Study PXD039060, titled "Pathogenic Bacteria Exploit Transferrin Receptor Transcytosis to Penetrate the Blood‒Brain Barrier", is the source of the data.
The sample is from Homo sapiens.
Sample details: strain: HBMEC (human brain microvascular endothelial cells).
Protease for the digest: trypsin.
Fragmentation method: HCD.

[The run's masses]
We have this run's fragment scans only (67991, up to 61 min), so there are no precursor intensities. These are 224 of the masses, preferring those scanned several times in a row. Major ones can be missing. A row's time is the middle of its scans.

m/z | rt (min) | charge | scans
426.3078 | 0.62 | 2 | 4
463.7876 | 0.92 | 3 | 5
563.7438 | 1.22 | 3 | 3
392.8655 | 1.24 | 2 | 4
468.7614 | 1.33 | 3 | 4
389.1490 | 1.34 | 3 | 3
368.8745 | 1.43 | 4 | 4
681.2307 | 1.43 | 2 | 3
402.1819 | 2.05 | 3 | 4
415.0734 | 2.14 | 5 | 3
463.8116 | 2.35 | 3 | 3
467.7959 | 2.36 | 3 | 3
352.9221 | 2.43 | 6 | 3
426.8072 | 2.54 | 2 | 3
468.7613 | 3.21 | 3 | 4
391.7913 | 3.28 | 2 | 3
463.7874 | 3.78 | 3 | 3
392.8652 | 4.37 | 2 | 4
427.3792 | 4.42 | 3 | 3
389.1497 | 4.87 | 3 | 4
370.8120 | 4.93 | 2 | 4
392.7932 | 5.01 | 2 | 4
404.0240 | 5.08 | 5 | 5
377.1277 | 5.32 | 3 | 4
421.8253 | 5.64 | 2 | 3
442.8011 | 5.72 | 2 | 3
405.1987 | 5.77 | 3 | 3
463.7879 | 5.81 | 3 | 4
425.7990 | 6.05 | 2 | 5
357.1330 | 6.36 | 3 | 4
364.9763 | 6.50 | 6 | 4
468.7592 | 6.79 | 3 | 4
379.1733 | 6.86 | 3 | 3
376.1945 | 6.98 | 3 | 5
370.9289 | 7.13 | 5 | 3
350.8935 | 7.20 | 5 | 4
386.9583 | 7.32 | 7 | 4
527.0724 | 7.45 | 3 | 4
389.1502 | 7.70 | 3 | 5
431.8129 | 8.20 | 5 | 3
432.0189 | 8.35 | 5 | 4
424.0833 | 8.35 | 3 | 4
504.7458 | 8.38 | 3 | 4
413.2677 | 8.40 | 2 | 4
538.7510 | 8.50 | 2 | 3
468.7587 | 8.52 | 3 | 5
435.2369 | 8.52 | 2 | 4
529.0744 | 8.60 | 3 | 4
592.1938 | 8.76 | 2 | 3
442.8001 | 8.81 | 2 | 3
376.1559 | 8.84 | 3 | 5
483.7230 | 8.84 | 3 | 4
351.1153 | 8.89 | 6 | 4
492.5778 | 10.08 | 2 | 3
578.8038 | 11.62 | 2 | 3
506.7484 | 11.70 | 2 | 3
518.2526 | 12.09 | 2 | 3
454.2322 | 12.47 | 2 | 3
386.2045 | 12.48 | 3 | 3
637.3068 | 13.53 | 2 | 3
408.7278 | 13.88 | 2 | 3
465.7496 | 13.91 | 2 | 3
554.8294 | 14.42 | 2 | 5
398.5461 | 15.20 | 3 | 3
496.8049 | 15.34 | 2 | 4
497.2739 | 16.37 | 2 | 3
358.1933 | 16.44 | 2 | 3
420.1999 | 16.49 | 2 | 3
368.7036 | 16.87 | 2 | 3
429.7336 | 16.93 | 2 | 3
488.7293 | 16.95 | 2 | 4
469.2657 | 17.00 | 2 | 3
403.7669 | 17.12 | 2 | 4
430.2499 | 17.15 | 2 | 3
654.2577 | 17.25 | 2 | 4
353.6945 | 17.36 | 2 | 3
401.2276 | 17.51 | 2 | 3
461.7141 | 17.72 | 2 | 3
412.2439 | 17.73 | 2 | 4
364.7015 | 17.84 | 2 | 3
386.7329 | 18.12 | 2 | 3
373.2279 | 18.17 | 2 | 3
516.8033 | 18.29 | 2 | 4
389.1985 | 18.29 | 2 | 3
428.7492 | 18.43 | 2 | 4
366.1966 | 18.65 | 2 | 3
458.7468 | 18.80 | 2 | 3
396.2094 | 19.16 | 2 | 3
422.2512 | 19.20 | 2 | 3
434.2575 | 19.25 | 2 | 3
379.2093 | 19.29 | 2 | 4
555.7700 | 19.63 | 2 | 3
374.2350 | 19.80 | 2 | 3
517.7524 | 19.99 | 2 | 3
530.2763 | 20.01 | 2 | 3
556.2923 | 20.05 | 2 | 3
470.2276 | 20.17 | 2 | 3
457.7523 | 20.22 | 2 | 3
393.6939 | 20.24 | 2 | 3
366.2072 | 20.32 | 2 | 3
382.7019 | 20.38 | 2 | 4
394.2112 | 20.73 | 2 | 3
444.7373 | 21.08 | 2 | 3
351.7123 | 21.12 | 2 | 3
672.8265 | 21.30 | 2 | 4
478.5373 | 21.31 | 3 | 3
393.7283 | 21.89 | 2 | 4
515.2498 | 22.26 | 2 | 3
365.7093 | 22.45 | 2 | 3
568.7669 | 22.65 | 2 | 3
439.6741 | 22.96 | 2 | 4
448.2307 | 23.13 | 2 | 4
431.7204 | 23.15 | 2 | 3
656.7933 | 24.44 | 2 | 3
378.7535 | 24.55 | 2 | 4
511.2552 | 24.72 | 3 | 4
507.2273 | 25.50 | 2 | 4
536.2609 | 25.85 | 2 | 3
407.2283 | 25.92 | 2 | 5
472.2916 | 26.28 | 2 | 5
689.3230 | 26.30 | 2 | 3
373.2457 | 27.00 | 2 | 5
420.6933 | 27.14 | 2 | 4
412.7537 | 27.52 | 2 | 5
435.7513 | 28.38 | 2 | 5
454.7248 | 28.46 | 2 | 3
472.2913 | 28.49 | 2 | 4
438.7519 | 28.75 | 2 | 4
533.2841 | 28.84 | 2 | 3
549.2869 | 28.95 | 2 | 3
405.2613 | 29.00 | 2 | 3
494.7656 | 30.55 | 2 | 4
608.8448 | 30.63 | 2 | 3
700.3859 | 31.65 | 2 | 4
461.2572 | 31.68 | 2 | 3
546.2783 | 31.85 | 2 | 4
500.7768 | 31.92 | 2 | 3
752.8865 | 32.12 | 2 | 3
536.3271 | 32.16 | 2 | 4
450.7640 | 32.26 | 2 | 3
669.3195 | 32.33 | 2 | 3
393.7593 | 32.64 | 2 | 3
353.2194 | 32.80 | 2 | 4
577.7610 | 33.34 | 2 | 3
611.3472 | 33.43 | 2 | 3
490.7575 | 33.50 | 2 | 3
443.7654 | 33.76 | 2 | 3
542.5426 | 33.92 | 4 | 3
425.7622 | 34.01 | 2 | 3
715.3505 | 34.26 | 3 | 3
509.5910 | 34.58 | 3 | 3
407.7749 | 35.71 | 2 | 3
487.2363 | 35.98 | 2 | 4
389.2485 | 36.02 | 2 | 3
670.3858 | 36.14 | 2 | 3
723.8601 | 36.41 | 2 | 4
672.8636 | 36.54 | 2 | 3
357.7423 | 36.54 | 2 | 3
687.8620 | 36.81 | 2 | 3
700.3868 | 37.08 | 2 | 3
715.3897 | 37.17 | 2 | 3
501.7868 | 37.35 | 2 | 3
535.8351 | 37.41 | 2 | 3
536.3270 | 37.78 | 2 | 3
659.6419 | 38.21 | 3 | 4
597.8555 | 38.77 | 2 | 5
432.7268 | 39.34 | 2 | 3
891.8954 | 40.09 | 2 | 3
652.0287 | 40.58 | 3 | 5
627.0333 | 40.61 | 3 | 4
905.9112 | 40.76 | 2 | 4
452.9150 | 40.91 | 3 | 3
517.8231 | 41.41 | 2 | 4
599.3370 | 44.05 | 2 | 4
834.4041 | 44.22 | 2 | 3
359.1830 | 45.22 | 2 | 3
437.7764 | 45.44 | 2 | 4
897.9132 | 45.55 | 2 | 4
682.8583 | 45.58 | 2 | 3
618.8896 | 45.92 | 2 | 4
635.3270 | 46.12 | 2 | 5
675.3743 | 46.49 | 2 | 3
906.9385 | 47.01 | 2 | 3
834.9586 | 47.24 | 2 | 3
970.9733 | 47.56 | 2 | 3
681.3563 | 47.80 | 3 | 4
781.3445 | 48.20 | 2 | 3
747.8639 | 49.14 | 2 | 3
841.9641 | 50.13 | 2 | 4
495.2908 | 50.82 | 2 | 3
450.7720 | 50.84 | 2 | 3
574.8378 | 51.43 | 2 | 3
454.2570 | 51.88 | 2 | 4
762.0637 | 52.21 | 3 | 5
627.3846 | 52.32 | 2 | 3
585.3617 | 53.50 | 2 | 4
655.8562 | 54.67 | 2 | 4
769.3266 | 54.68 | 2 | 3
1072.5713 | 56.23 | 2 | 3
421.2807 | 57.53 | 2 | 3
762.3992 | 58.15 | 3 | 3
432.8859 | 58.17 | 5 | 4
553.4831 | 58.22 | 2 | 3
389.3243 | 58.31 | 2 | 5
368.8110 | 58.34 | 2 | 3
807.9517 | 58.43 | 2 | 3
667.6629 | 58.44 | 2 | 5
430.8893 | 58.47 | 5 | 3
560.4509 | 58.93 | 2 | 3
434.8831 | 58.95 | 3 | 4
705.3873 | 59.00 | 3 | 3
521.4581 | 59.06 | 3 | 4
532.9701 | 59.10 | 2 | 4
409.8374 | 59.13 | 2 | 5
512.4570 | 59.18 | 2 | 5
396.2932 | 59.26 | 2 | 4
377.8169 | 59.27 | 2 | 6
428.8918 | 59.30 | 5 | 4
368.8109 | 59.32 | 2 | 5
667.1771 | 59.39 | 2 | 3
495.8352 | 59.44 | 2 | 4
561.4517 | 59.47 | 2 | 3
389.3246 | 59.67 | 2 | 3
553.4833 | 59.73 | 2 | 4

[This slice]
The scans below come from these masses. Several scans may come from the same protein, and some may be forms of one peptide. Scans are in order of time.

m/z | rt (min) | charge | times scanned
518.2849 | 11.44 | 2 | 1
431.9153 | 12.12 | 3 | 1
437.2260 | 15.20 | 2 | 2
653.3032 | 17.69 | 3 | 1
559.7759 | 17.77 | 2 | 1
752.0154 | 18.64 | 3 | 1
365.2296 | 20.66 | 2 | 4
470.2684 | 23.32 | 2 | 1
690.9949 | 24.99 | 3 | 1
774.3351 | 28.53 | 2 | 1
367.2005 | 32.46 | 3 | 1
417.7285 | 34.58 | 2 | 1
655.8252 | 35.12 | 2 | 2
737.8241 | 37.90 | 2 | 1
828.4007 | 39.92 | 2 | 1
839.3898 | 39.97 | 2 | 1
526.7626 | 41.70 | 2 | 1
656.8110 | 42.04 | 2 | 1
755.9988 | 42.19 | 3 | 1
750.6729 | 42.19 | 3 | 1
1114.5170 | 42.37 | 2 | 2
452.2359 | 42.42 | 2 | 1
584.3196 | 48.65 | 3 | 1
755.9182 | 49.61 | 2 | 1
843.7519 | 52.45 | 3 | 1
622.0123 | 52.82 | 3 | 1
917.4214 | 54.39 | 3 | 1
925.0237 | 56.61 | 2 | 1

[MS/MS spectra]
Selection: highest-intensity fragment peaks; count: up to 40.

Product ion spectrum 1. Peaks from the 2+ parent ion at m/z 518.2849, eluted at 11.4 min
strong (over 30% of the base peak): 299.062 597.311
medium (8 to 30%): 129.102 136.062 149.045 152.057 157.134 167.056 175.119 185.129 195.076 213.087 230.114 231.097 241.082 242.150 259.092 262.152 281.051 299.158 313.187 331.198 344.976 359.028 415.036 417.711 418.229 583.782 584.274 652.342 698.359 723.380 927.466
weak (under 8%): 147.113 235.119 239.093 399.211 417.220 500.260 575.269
Sequence: ALQAPHSPSK [very high]
From: Pre-B-cell leukemia transcription factor-interacting protein 1 (PBXIP1, Q96AQ6)
Fragment matches: 129.102 -> y1-H2O, 147.113 -> y1, 157.134 -> a2, 185.129 -> b2, 313.187 -> b3, 331.198 -> y3, 417.220 -> y8-H2O++, 417.711 -> y8-NH3++, 418.229 -> y4, 652.342 -> y6, 723.380 -> y7

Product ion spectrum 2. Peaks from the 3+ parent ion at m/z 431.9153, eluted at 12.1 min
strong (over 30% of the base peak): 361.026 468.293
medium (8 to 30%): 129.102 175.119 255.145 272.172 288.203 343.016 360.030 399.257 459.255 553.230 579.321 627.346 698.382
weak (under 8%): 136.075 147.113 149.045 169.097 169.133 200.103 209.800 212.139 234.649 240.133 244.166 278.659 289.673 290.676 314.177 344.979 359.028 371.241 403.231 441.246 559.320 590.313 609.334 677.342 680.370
Sequence: KTQTPAAQPVPR [very high]
From: Parafibromin (CDC73, Q6P1J9)
Fragment matches: 169.097 -> int(PA), 175.119 -> y1, 200.103 -> int(AQ), 212.139 -> b2-H2O, 234.649 -> y4++, 240.133 -> int(PAA), 255.145 -> y2-NH3, 272.172 -> y2, 278.659 -> b5++, 314.177 -> b6++, 371.241 -> y3, 441.246 -> b4-H2O, 459.255 -> b4, 468.293 -> y4, 579.321 -> y5-NH3, 609.334 -> b6-H2O, 627.346 -> b6, 680.370 -> b7-H2O, 698.382 -> b7

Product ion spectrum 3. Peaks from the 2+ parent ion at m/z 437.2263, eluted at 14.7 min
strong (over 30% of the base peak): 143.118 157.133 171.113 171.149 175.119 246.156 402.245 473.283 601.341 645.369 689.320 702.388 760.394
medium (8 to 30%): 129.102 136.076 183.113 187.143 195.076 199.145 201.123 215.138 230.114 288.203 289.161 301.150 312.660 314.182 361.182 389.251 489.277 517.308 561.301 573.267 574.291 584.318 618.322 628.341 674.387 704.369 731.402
Sequence: ALDNVDAR [very high]
From: Ubiquitin-like modifier-activating enzyme 1 (UBA1, P22314)
Fragment matches: 157.133 -> a2, 175.119 -> y1, 246.156 -> y2, 361.182 -> y3, 574.291 -> y5, 689.320 -> y6

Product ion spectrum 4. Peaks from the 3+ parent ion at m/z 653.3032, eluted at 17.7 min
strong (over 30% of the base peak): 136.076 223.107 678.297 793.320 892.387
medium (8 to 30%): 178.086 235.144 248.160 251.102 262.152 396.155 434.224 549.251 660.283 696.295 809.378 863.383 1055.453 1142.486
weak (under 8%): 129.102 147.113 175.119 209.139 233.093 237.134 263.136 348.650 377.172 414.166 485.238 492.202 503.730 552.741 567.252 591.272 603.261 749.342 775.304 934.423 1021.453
Sequence: HVSDQELQSANASVDDSR [very high]
From: Ubiquitin-like modifier-activating enzyme 1 (UBA1, P22314)
Fragment matches: 175.119 -> y1, 209.139 -> a2, 237.134 -> b2, 262.152 -> y2, 348.650 -> b6++, 492.202 -> y4, 503.730 -> b9-H2O++, 567.252 -> b5, 591.272 -> y5, 696.295 -> b6, 749.342 -> y7, 809.378 -> b7, 863.383 -> y8, 892.387 -> b17++, 934.423 -> y9, 1021.453 -> y10

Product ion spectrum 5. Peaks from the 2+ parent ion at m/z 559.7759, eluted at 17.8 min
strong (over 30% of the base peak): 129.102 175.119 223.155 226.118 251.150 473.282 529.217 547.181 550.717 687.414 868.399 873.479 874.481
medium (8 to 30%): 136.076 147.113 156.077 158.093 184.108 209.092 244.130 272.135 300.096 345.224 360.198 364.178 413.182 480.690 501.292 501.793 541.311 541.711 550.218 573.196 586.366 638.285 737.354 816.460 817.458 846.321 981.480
Sequence: HLMVYGNER [very high]
From: Phosphatidylinositol-binding clathrin assembly protein (PICALM, Q13492)
Fragment matches: 136.076 -> imm Y, 158.093 -> y1-NH3, 175.119 -> y1, 223.155 -> a2, 251.150 -> b2, 364.178 -> b3-H2O, 638.285 -> y5, 737.354 -> y6, 868.399 -> y7, 981.480 -> y8

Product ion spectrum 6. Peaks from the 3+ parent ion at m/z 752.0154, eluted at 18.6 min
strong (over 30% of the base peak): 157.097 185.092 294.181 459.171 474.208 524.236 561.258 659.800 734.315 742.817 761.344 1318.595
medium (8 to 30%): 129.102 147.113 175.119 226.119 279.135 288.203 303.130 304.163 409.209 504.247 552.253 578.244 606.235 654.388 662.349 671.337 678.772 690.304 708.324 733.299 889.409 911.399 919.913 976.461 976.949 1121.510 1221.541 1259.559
Sequence: SSQLAANHWNQQQAEQEER [very high]
From: Regulator of nonsense transcripts 2 (UPF2, Q9HAU5)
Fragment matches: 175.119 -> y1, 303.130 -> b3, 304.163 -> y2, 561.258 -> y4, 690.304 -> y5, 761.344 -> y6, 889.409 -> y7, 919.913 -> y15++, 976.461 -> y16++, 1259.559 -> y10

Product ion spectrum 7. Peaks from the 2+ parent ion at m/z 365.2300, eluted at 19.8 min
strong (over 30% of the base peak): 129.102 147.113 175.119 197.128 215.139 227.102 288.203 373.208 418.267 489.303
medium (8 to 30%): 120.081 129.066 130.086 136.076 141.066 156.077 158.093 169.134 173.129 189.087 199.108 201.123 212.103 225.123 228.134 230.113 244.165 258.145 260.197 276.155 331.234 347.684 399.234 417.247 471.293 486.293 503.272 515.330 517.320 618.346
Sequence: ISATIPK [low]; or LSATIPK [very low]
From: Condensin complex subunit 2 (NCAPH, Q15003) (or a close relative), if the peptide is right
Fragment matches for the leading candidate: 129.102 -> y1-H2O, 130.086 -> y1-NH3, 147.113 -> y1, 173.129 -> a2, 201.123 -> b2, 244.165 -> y2, 373.208 -> b4, 486.293 -> b5

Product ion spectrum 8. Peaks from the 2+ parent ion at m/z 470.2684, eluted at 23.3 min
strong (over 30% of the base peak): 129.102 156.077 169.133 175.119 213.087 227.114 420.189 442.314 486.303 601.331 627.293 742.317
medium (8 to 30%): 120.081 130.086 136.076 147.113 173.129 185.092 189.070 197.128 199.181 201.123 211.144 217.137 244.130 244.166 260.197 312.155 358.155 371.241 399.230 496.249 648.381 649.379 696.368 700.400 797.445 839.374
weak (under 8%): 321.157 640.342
Sequence: AAPVDPTLR [very high]
From: Parafibromin (CDC73, Q6P1J9)
Fragment matches: 175.119 -> y1, 312.155 -> int(PVD), 371.241 -> y3-H2O, 399.230 -> y7++, 486.303 -> y4, 601.331 -> y5, 700.400 -> y6, 797.445 -> y7

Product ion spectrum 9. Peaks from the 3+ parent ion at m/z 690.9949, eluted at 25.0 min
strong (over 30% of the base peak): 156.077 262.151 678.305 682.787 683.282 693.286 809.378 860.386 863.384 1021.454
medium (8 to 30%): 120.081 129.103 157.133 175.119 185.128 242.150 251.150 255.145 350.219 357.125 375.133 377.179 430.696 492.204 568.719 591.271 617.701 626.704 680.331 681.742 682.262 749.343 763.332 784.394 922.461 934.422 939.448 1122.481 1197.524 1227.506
Relative to scan 4, this peptide measures about 113.08 Da heavier. Shared peaks include scan 4's y1, y2, y4, y5, y7, y8, y9 and y10. Shifted by that mass: scan 4's b2 to 350.219 (b3 here), b5 to 680.331 (b6 here), b6 to 809.378 (b7 here), b7 to 922.461 (b8 here).
Sequence: IHVSDQELQSANASVDDSR [very high]
From: Ubiquitin-like modifier-activating enzyme 1 (UBA1, P22314)
Fragment matches: 175.119 -> y1, 251.150 -> b2, 262.151 -> y2, 350.219 -> b3, 377.179 -> y3, 492.204 -> y4, 591.271 -> y5, 678.305 -> y6, 680.331 -> b6, 749.343 -> y7, 809.378 -> b7, 863.384 -> y8, 922.461 -> b8, 934.422 -> y9, 1021.454 -> y10

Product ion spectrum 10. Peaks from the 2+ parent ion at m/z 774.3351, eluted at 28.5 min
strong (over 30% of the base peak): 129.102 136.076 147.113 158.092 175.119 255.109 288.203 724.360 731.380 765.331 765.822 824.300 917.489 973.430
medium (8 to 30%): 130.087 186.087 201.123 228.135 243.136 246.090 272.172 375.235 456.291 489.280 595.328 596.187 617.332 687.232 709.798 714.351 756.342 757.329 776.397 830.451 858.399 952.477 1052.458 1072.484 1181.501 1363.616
Sequence: no peptide assigned

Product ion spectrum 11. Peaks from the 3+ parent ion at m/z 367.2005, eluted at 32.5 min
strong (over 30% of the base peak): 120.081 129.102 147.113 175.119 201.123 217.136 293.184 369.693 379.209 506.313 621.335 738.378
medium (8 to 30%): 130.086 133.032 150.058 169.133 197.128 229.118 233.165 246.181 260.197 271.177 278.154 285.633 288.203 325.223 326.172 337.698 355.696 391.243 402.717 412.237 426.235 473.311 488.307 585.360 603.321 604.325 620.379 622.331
Sequence: FTYTPVLMK [very high]
From: Nuclear factor of activated T-cells, cytoplasmic 3 (NFATC3, Q12968)
Fragment matches: 120.081 -> imm F, 129.102 -> y1-H2O, 130.086 -> y1-NH3, 147.113 -> y1, 278.154 -> y2, 391.243 -> y3, 426.235 -> y7++

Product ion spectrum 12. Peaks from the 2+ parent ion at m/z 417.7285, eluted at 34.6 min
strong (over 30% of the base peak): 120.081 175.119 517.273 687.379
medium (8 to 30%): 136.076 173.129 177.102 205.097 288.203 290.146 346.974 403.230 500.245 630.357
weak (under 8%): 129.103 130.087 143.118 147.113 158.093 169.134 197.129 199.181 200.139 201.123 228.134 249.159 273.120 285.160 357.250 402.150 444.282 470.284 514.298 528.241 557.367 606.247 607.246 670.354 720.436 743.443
Sequence: FGLNIDR [very high]
From: NADH dehydrogenase [ubiquinone] iron-sulfur protein 5 (NDUFS5, O43920)
Fragment matches: 120.081 -> imm F, 158.093 -> y1-NH3, 175.119 -> y1, 177.102 -> a2, 200.139 -> int(LN-CO), 205.097 -> b2, 228.134 -> int(LN), 273.120 -> y2-NH3, 290.146 -> y2, 403.230 -> y3, 500.245 -> y4-NH3, 517.273 -> y4, 630.357 -> y5, 670.354 -> y6-NH3, 687.379 -> y6

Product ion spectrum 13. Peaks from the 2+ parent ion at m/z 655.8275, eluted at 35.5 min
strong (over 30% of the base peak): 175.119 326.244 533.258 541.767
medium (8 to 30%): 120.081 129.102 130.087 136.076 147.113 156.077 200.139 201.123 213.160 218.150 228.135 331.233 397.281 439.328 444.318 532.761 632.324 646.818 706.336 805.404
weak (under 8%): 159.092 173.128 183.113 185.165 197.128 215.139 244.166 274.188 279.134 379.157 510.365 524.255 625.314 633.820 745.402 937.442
Sequence: not identified

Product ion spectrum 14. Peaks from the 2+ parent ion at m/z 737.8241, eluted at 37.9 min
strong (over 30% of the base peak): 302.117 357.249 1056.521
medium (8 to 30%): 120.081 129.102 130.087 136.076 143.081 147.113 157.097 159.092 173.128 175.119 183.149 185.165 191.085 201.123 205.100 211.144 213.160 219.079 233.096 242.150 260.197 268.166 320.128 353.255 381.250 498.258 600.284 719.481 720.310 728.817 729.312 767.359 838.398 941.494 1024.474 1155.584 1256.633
Sequence: TMSMWAGPDHWR [very high]
From: Condensin complex subunit 2 (NCAPH, Q15003)
Fragment matches: 159.092 -> imm W, 175.119 -> y1, 205.100 -> a2, 233.096 -> b2, 302.117 -> b3-H2O, 320.128 -> b3, 498.258 -> y3, 728.817 -> precursor-H2O++, 729.312 -> precursor-NH3++, 767.359 -> y6, 838.398 -> y7, 1024.474 -> y8

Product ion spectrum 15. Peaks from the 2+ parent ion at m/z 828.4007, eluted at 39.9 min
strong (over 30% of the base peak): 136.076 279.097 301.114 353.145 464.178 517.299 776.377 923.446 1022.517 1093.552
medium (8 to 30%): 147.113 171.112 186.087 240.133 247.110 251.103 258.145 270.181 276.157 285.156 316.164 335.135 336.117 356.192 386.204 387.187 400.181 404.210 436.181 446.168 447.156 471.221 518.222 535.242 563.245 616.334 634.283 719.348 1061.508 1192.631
Sequence: YDGQVAVFGSDLQEK [very high]
From: Ubiquitin-like modifier-activating enzyme 1 (UBA1, P22314)
Fragment matches: 136.076 -> imm Y, 147.113 -> y1, 171.112 -> int(VA), 186.087 -> int(GQ), 251.103 -> a2, 258.145 -> y2-H2O, 270.181 -> int(VAV), 276.157 -> y2, 279.097 -> b2, 285.156 -> int(GQV), 301.114 -> int(DGQ), 336.117 -> b3, 356.192 -> int(GQVA), 386.204 -> y3-H2O, 387.187 -> y3-NH3, 400.181 -> int(DGQV), 404.210 -> y3, 436.181 -> a4, 446.168 -> b4-H2O, 447.156 -> b4-NH3, 464.178 -> b4, 517.299 -> y4, 563.245 -> b5, 634.283 -> b6, 719.348 -> y6, 776.377 -> y7, 923.446 -> y8, 1022.517 -> y9, 1093.552 -> y10, 1192.631 -> y11

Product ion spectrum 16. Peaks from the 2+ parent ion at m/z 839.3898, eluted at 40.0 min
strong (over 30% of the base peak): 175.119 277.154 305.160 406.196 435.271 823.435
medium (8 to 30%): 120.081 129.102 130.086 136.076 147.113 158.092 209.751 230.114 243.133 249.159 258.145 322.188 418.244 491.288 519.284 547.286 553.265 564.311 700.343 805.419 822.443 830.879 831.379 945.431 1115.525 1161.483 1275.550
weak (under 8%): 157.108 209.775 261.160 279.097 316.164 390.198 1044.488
Sequence: YDGQVAVFGSDLQEK and a sodium ion in place of a proton (+21.982 Da), position not fixed by the fragments [low]
From: Ubiquitin-like modifier-activating enzyme 1 (UBA1, P22314), if the peptide is right
Fragment matches: 120.081 -> imm F, 129.102 -> y1-H2O, 130.086 -> y1-NH3, 136.076 -> imm Y, 147.113 -> y1, 258.145 -> y2-H2O, 279.097 -> b2, 700.343 -> y13++, 830.879 -> precursor-NH3++, 831.379 -> precursor-NH3++ isotope, 945.431 -> y8, 1044.488 -> y9, 1115.525 -> y10, 1161.483 -> b11

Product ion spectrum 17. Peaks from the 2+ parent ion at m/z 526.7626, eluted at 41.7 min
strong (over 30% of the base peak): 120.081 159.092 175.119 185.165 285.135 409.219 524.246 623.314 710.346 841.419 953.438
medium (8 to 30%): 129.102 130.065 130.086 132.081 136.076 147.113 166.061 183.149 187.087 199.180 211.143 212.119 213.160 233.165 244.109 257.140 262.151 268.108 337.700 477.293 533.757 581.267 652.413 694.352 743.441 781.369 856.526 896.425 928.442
Sequence: VGWSVDFSR [very high]
From: Heterogeneous nuclear ribonucleoprotein U-like protein 2 (HNRNPUL2, Q1KMD3)
Fragment matches: 120.081 -> imm F, 129.102 -> a2, 159.092 -> imm W, 175.119 -> y1, 244.109 -> int(GW), 262.151 -> y2, 409.219 -> y3, 524.246 -> y4, 623.314 -> y5, 710.346 -> y6, 896.425 -> y7

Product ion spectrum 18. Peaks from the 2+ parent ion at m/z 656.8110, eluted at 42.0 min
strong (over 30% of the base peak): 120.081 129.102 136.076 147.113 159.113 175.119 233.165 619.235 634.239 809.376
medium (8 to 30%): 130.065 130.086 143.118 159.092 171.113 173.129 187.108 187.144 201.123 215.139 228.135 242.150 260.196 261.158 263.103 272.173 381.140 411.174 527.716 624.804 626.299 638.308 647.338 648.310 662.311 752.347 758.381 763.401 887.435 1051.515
Sequence: FDLQFSTDSPR [moderate]
From: Condensin complex subunit 2 (NCAPH, Q15003), if the peptide is right
Fragment matches: 120.081 -> imm F, 175.119 -> y1, 263.103 -> b2, 272.173 -> y2, 662.311 -> y6, 809.376 -> y7

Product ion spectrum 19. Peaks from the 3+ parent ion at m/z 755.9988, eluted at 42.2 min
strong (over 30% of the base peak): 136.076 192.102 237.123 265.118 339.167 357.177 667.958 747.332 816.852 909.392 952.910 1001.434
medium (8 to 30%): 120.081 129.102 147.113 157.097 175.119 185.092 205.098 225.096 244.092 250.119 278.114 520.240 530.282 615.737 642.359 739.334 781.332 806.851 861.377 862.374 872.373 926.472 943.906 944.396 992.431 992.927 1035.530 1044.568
Sequence: no peptide assigned

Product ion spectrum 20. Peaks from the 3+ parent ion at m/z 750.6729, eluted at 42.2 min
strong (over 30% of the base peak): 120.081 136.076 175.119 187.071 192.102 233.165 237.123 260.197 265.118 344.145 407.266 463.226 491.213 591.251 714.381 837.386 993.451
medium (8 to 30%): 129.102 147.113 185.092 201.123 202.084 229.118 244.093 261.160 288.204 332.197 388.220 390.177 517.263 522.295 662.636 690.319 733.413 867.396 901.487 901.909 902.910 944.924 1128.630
Sequence: YTPSGQAGAAASESLFVSNHAY, carrying a sodium ion in place of a proton (+21.982 Da) at an undetermined site [low]
From: Fructose-bisphosphate aldolase A (ALDOA, P04075), if the peptide is right
Fragment matches: 120.081 -> imm F, 136.076 -> imm Y, 237.123 -> a2, 265.118 -> b2, 390.177 -> y3, 591.251 -> y5, 662.636 -> y20+++, 690.319 -> y6, 837.386 -> y7, 944.924 -> y19++, 993.451 -> y20++

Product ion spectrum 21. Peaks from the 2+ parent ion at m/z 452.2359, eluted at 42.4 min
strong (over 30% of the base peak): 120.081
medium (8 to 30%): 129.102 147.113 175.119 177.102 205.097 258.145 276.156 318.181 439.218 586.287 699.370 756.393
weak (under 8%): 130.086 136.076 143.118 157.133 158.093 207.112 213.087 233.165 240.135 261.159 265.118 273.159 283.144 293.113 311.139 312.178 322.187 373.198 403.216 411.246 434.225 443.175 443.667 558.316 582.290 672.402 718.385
Sequence: FGLFYEK [very high]
From: Lysosome membrane protein 2 (SCARB2, Q14108)
Fragment matches: 120.081 -> imm F, 129.102 -> y1-H2O, 130.086 -> y1-NH3, 136.076 -> imm Y, 147.113 -> y1, 177.102 -> a2, 205.097 -> b2, 233.165 -> int(LF-CO), 258.145 -> y2-H2O, 261.159 -> int(LF), 265.118 -> int(YE-CO), 276.156 -> y2, 283.144 -> int(FY-CO), 293.113 -> int(YE), 311.139 -> int(FY), 318.181 -> b3, 439.218 -> y3, 586.287 -> y4, 699.370 -> y5, 756.393 -> y6

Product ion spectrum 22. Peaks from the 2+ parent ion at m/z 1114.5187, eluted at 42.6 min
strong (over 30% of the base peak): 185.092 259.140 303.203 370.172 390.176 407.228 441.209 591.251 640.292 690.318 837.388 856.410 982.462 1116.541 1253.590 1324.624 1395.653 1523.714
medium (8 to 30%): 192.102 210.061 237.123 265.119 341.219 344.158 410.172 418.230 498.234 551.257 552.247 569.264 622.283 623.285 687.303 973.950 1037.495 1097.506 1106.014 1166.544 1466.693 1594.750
Sequence: YTPSGQAGAAASESLFVSNHAY [very high]
From: Fructose-bisphosphate aldolase A (ALDOA, P04075)
Fragment matches: 185.092 -> int(PS), 237.123 -> a2, 265.119 -> b2, 344.158 -> b3-H2O, 370.172 -> int(PSGQ), 390.176 -> y3, 441.209 -> int(PSGQA), 498.234 -> int(PSGQAG), 591.251 -> y5, 687.303 -> b7-H2O, 690.318 -> y6, 837.388 -> y7, 973.950 -> y20-NH3++, 982.462 -> y20++, 1037.495 -> y9, 1106.014 -> precursor-NH3++, 1166.544 -> y10, 1253.590 -> y11, 1324.624 -> y12, 1395.653 -> y13, 1466.693 -> y14, 1523.714 -> y15, 1594.750 -> y16

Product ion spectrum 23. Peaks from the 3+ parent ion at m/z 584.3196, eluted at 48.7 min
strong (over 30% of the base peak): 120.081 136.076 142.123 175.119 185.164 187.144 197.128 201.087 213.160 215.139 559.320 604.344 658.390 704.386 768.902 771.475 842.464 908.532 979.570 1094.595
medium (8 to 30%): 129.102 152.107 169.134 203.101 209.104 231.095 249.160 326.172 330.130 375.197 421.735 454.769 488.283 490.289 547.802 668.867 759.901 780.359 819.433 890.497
Sequence: LTEAEIDAHLVALAER [very high]
From: Proteasome subunit alpha type-6 (PSMA6, P60900)
Fragment matches: 175.119 -> y1, 185.164 -> int(LV-CO), 187.144 -> a2, 197.128 -> b2-H2O, 201.087 -> int(EA), 209.104 -> int(AH), 213.160 -> int(LV), 215.139 -> b2, 326.172 -> b3-H2O, 330.130 -> int(EAE), 375.197 -> y3, 454.769 -> y8++, 488.283 -> y4, 490.289 -> y9++, 547.802 -> y10++, 559.320 -> y5, 604.344 -> y11++, 658.390 -> y6, 668.867 -> y12++, 704.386 -> y13++, 759.901 -> y14-H2O++, 768.902 -> y14++, 771.475 -> y7, 819.433 -> y15++, 908.532 -> y8, 979.570 -> y9, 1094.595 -> y10

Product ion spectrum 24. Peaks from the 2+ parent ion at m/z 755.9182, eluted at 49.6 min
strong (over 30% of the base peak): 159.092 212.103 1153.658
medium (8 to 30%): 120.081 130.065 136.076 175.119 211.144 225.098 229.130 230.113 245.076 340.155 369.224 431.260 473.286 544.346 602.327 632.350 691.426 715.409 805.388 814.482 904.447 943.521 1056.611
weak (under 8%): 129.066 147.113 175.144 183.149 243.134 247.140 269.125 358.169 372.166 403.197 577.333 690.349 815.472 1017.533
Sequence: AGTQPLEVLEAVQR [very high]
From: Ubiquitin-like modifier-activating enzyme 1 (UBA1, P22314)
Fragment matches: 129.066 -> b2, 175.119 -> y1, 183.149 -> int(PL-CO), 211.144 -> int(PL), 212.103 -> b3-H2O, 230.113 -> b3, 243.134 -> int(LE), 358.169 -> b4, 473.286 -> y4, 577.333 -> y10++, 602.327 -> y5, 632.350 -> y11-H2O++, 715.409 -> y6, 814.482 -> y7, 943.521 -> y8, 1056.611 -> y9, 1153.658 -> y10

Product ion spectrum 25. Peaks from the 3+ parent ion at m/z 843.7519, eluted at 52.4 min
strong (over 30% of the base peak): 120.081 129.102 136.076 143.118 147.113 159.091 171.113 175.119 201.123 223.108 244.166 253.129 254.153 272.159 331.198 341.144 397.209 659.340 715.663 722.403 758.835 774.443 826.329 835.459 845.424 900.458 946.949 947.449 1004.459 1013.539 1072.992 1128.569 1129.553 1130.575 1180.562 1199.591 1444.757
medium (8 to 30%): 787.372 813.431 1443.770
Sequence: AVTLHDQGTAQWADLSSQFYLR with a sodium ion in place of a proton (+21.982 Da) (unlocalised) [high]
From: Ubiquitin-like modifier-activating enzyme 1 (UBA1, P22314)
Fragment matches: 120.081 -> imm F, 136.076 -> imm Y, 143.118 -> a2, 159.091 -> imm W, 171.113 -> b2, 175.119 -> y1, 201.123 -> int(VT), 244.166 -> a3, 254.153 -> b3-H2O, 272.159 -> b3, 758.835 -> b14++, 787.372 -> b7, 813.431 -> y6, 900.458 -> y7, 1004.459 -> y17++, 1013.539 -> y8, 1072.992 -> y18++, 1128.569 -> y9, 1199.591 -> y10

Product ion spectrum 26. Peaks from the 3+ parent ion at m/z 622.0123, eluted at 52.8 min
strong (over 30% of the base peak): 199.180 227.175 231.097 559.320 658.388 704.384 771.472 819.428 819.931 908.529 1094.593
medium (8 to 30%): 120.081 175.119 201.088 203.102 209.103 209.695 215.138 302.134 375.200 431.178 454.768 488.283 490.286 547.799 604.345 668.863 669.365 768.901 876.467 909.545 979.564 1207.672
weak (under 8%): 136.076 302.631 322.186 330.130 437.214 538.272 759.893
Compared with scan 23, this peptide measures about 113.08 Da heavier. The peaks in common include that scan's y9++, y10, y10++, y11++, y12++, y13++, y14++ and y15++.
Sequence: ILTEAEIDAHLVALAER [very high]
From: Proteasome subunit alpha type-6 (PSMA6, P60900)
Fragment matches: 175.119 -> y1, 199.180 -> a2, 201.088 -> int(EA), 203.102 -> int(TE-CO), 209.103 -> int(AH), 215.138 -> int(LT), 227.175 -> b2, 231.097 -> int(TE), 302.134 -> int(TEA), 322.186 -> int(AHL), 330.130 -> int(EAE), 375.200 -> y3, 431.178 -> int(TEAE), 437.214 -> int(IDAH), 454.768 -> y8++, 488.283 -> y4, 490.286 -> y9++, 538.272 -> b10-H2O++, 547.799 -> y10++, 559.320 -> y5, 604.345 -> y11++, 658.388 -> y6, 668.863 -> y12++, 669.365 -> y12++ isotope, 704.384 -> y13++, 759.893 -> y14-H2O++, 768.901 -> y14++, 771.472 -> y7, 819.428 -> y15++, 819.931 -> y15++ isotope, 908.529 -> y8, 979.564 -> y9, 1094.593 -> y10, 1207.672 -> y11

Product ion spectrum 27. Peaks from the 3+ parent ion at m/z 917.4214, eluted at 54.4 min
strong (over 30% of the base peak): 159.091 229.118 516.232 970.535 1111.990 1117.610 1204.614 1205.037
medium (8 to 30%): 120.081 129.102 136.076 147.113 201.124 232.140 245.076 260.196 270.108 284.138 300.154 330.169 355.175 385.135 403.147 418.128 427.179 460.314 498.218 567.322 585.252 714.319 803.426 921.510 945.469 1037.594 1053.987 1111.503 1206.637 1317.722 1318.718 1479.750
Sequence: VGWSVDFSRPQLGEDEFSYGFDGR [low]
From: Heterogeneous nuclear ribonucleoprotein U-like protein 2 (HNRNPUL2, Q1KMD3), if the peptide is right
Fragment matches: 120.081 -> imm F, 129.102 -> a2, 136.076 -> imm Y, 159.091 -> imm W, 232.140 -> y2, 300.154 -> int(LGE), 714.319 -> y6, 1053.987 -> y18++, 1111.503 -> y19++

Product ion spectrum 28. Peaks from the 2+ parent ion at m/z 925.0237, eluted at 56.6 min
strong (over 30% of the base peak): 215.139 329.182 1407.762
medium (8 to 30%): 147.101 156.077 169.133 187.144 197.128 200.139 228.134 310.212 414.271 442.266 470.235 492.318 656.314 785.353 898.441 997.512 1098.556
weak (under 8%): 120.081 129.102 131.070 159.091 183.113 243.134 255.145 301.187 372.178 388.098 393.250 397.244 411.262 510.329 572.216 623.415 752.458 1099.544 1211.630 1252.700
Sequence: TLNIPVLTVIEWSQVH [high]
From: Lysosome membrane protein 2 (SCARB2, Q14108)
Fragment matches: 156.077 -> y1, 159.091 -> imm W, 187.144 -> a2, 197.128 -> b2-H2O, 200.139 -> int(LN-CO), 215.139 -> b2, 228.134 -> int(LN), 243.134 -> int(IE), 255.145 -> y2, 301.187 -> a3, 310.212 -> int(IPV), 329.182 -> b3, 411.262 -> int(PVLT), 414.271 -> a4, 442.266 -> b4, 470.235 -> y4, 510.329 -> int(PVLTV), 623.415 -> int(PVLTVI), 656.314 -> y5, 785.353 -> y6, 898.441 -> y7, 997.512 -> y8, 1098.556 -> y9, 1211.630 -> y10, 1407.762 -> y12

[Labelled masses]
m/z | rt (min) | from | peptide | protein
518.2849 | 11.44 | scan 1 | ALQAPHSPSK | PBXIP1
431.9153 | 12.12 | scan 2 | KTQTPAAQPVPR | CDC73
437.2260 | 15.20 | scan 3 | ALDNVDAR | UBA1
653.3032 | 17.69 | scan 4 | HVSDQELQSANASVDDSR | UBA1
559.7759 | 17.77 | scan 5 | HLMVYGNER | PICALM
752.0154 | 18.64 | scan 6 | SSQLAANHWNQQQAEQEER | UPF2
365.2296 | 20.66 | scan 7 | ISATIPK (uncertain) | NCAPH (or a close relative), if the peptide is right
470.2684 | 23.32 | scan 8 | AAPVDPTLR | CDC73
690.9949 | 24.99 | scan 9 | IHVSDQELQSANASVDDSR | UBA1
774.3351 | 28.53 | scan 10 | unknown | -
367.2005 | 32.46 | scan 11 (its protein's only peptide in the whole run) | FTYTPVLMK | NFATC3 (rests on one peptide)
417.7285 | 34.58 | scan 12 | FGLNIDR | NDUFS5
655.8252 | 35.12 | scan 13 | unknown | -
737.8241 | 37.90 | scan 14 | TMSMWAGPDHWR | NCAPH
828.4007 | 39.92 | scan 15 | YDGQVAVFGSDLQEK | UBA1
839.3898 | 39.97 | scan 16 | YDGQVAVFGSDLQEK, carrying a sodium ion in place of a proton (+21.982 Da) at an undetermined site (only a guess) | UBA1, if the peptide is right
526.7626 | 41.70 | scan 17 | VGWSVDFSR | HNRNPUL2
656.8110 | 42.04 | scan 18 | FDLQFSTDSPR (uncertain) | NCAPH, if the peptide is right
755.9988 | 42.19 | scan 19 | unknown | -
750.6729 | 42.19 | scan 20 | YTPSGQAGAAASESLFVSNHAY and a sodium ion in place of a proton (+21.982 Da), position not fixed by the fragments (only a guess) | ALDOA, if the peptide is right
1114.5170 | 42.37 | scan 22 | YTPSGQAGAAASESLFVSNHAY | ALDOA
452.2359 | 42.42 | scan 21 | FGLFYEK | SCARB2
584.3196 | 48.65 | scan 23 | LTEAEIDAHLVALAER | PSMA6
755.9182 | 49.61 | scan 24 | AGTQPLEVLEAVQR | UBA1
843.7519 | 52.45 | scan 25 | AVTLHDQGTAQWADLSSQFYLR and a sodium ion in place of a proton (+21.982 Da), position not fixed by the fragments | UBA1
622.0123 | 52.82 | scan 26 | ILTEAEIDAHLVALAER | PSMA6
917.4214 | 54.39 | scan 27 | VGWSVDFSRPQLGEDEFSYGFDGR (uncertain) | HNRNPUL2, if the peptide is right
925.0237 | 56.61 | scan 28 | TLNIPVLTVIEWSQVH | SCARB2

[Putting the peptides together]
- Scans 2 and 8: 2 peptides of Parafibromin (CDC73, Q6P1J9). These scans cover residues 273-281 and 331-342 of its 531 residues.
- Scans 3, 4, 9, 15, 24 and 25: 6 peptides of Ubiquitin-like modifier-activating enzyme 1 (UBA1, P22314). These scans cover residues 98-119, 451-465, 574-581, 680-693 and 807-825 of its 1058 residues. Scan 16 may belong here too.
- Scans 21 and 28: 2 peptides of Lysosome membrane protein 2 (SCARB2, Q14108). These scans cover residues 135-150 and 199-205 of its 478 residues.
- Scans 23 and 26: 2 peptides of Proteasome subunit alpha type-6 (PSMA6, P60900). These scans cover residues 229-245 of its 246 residues.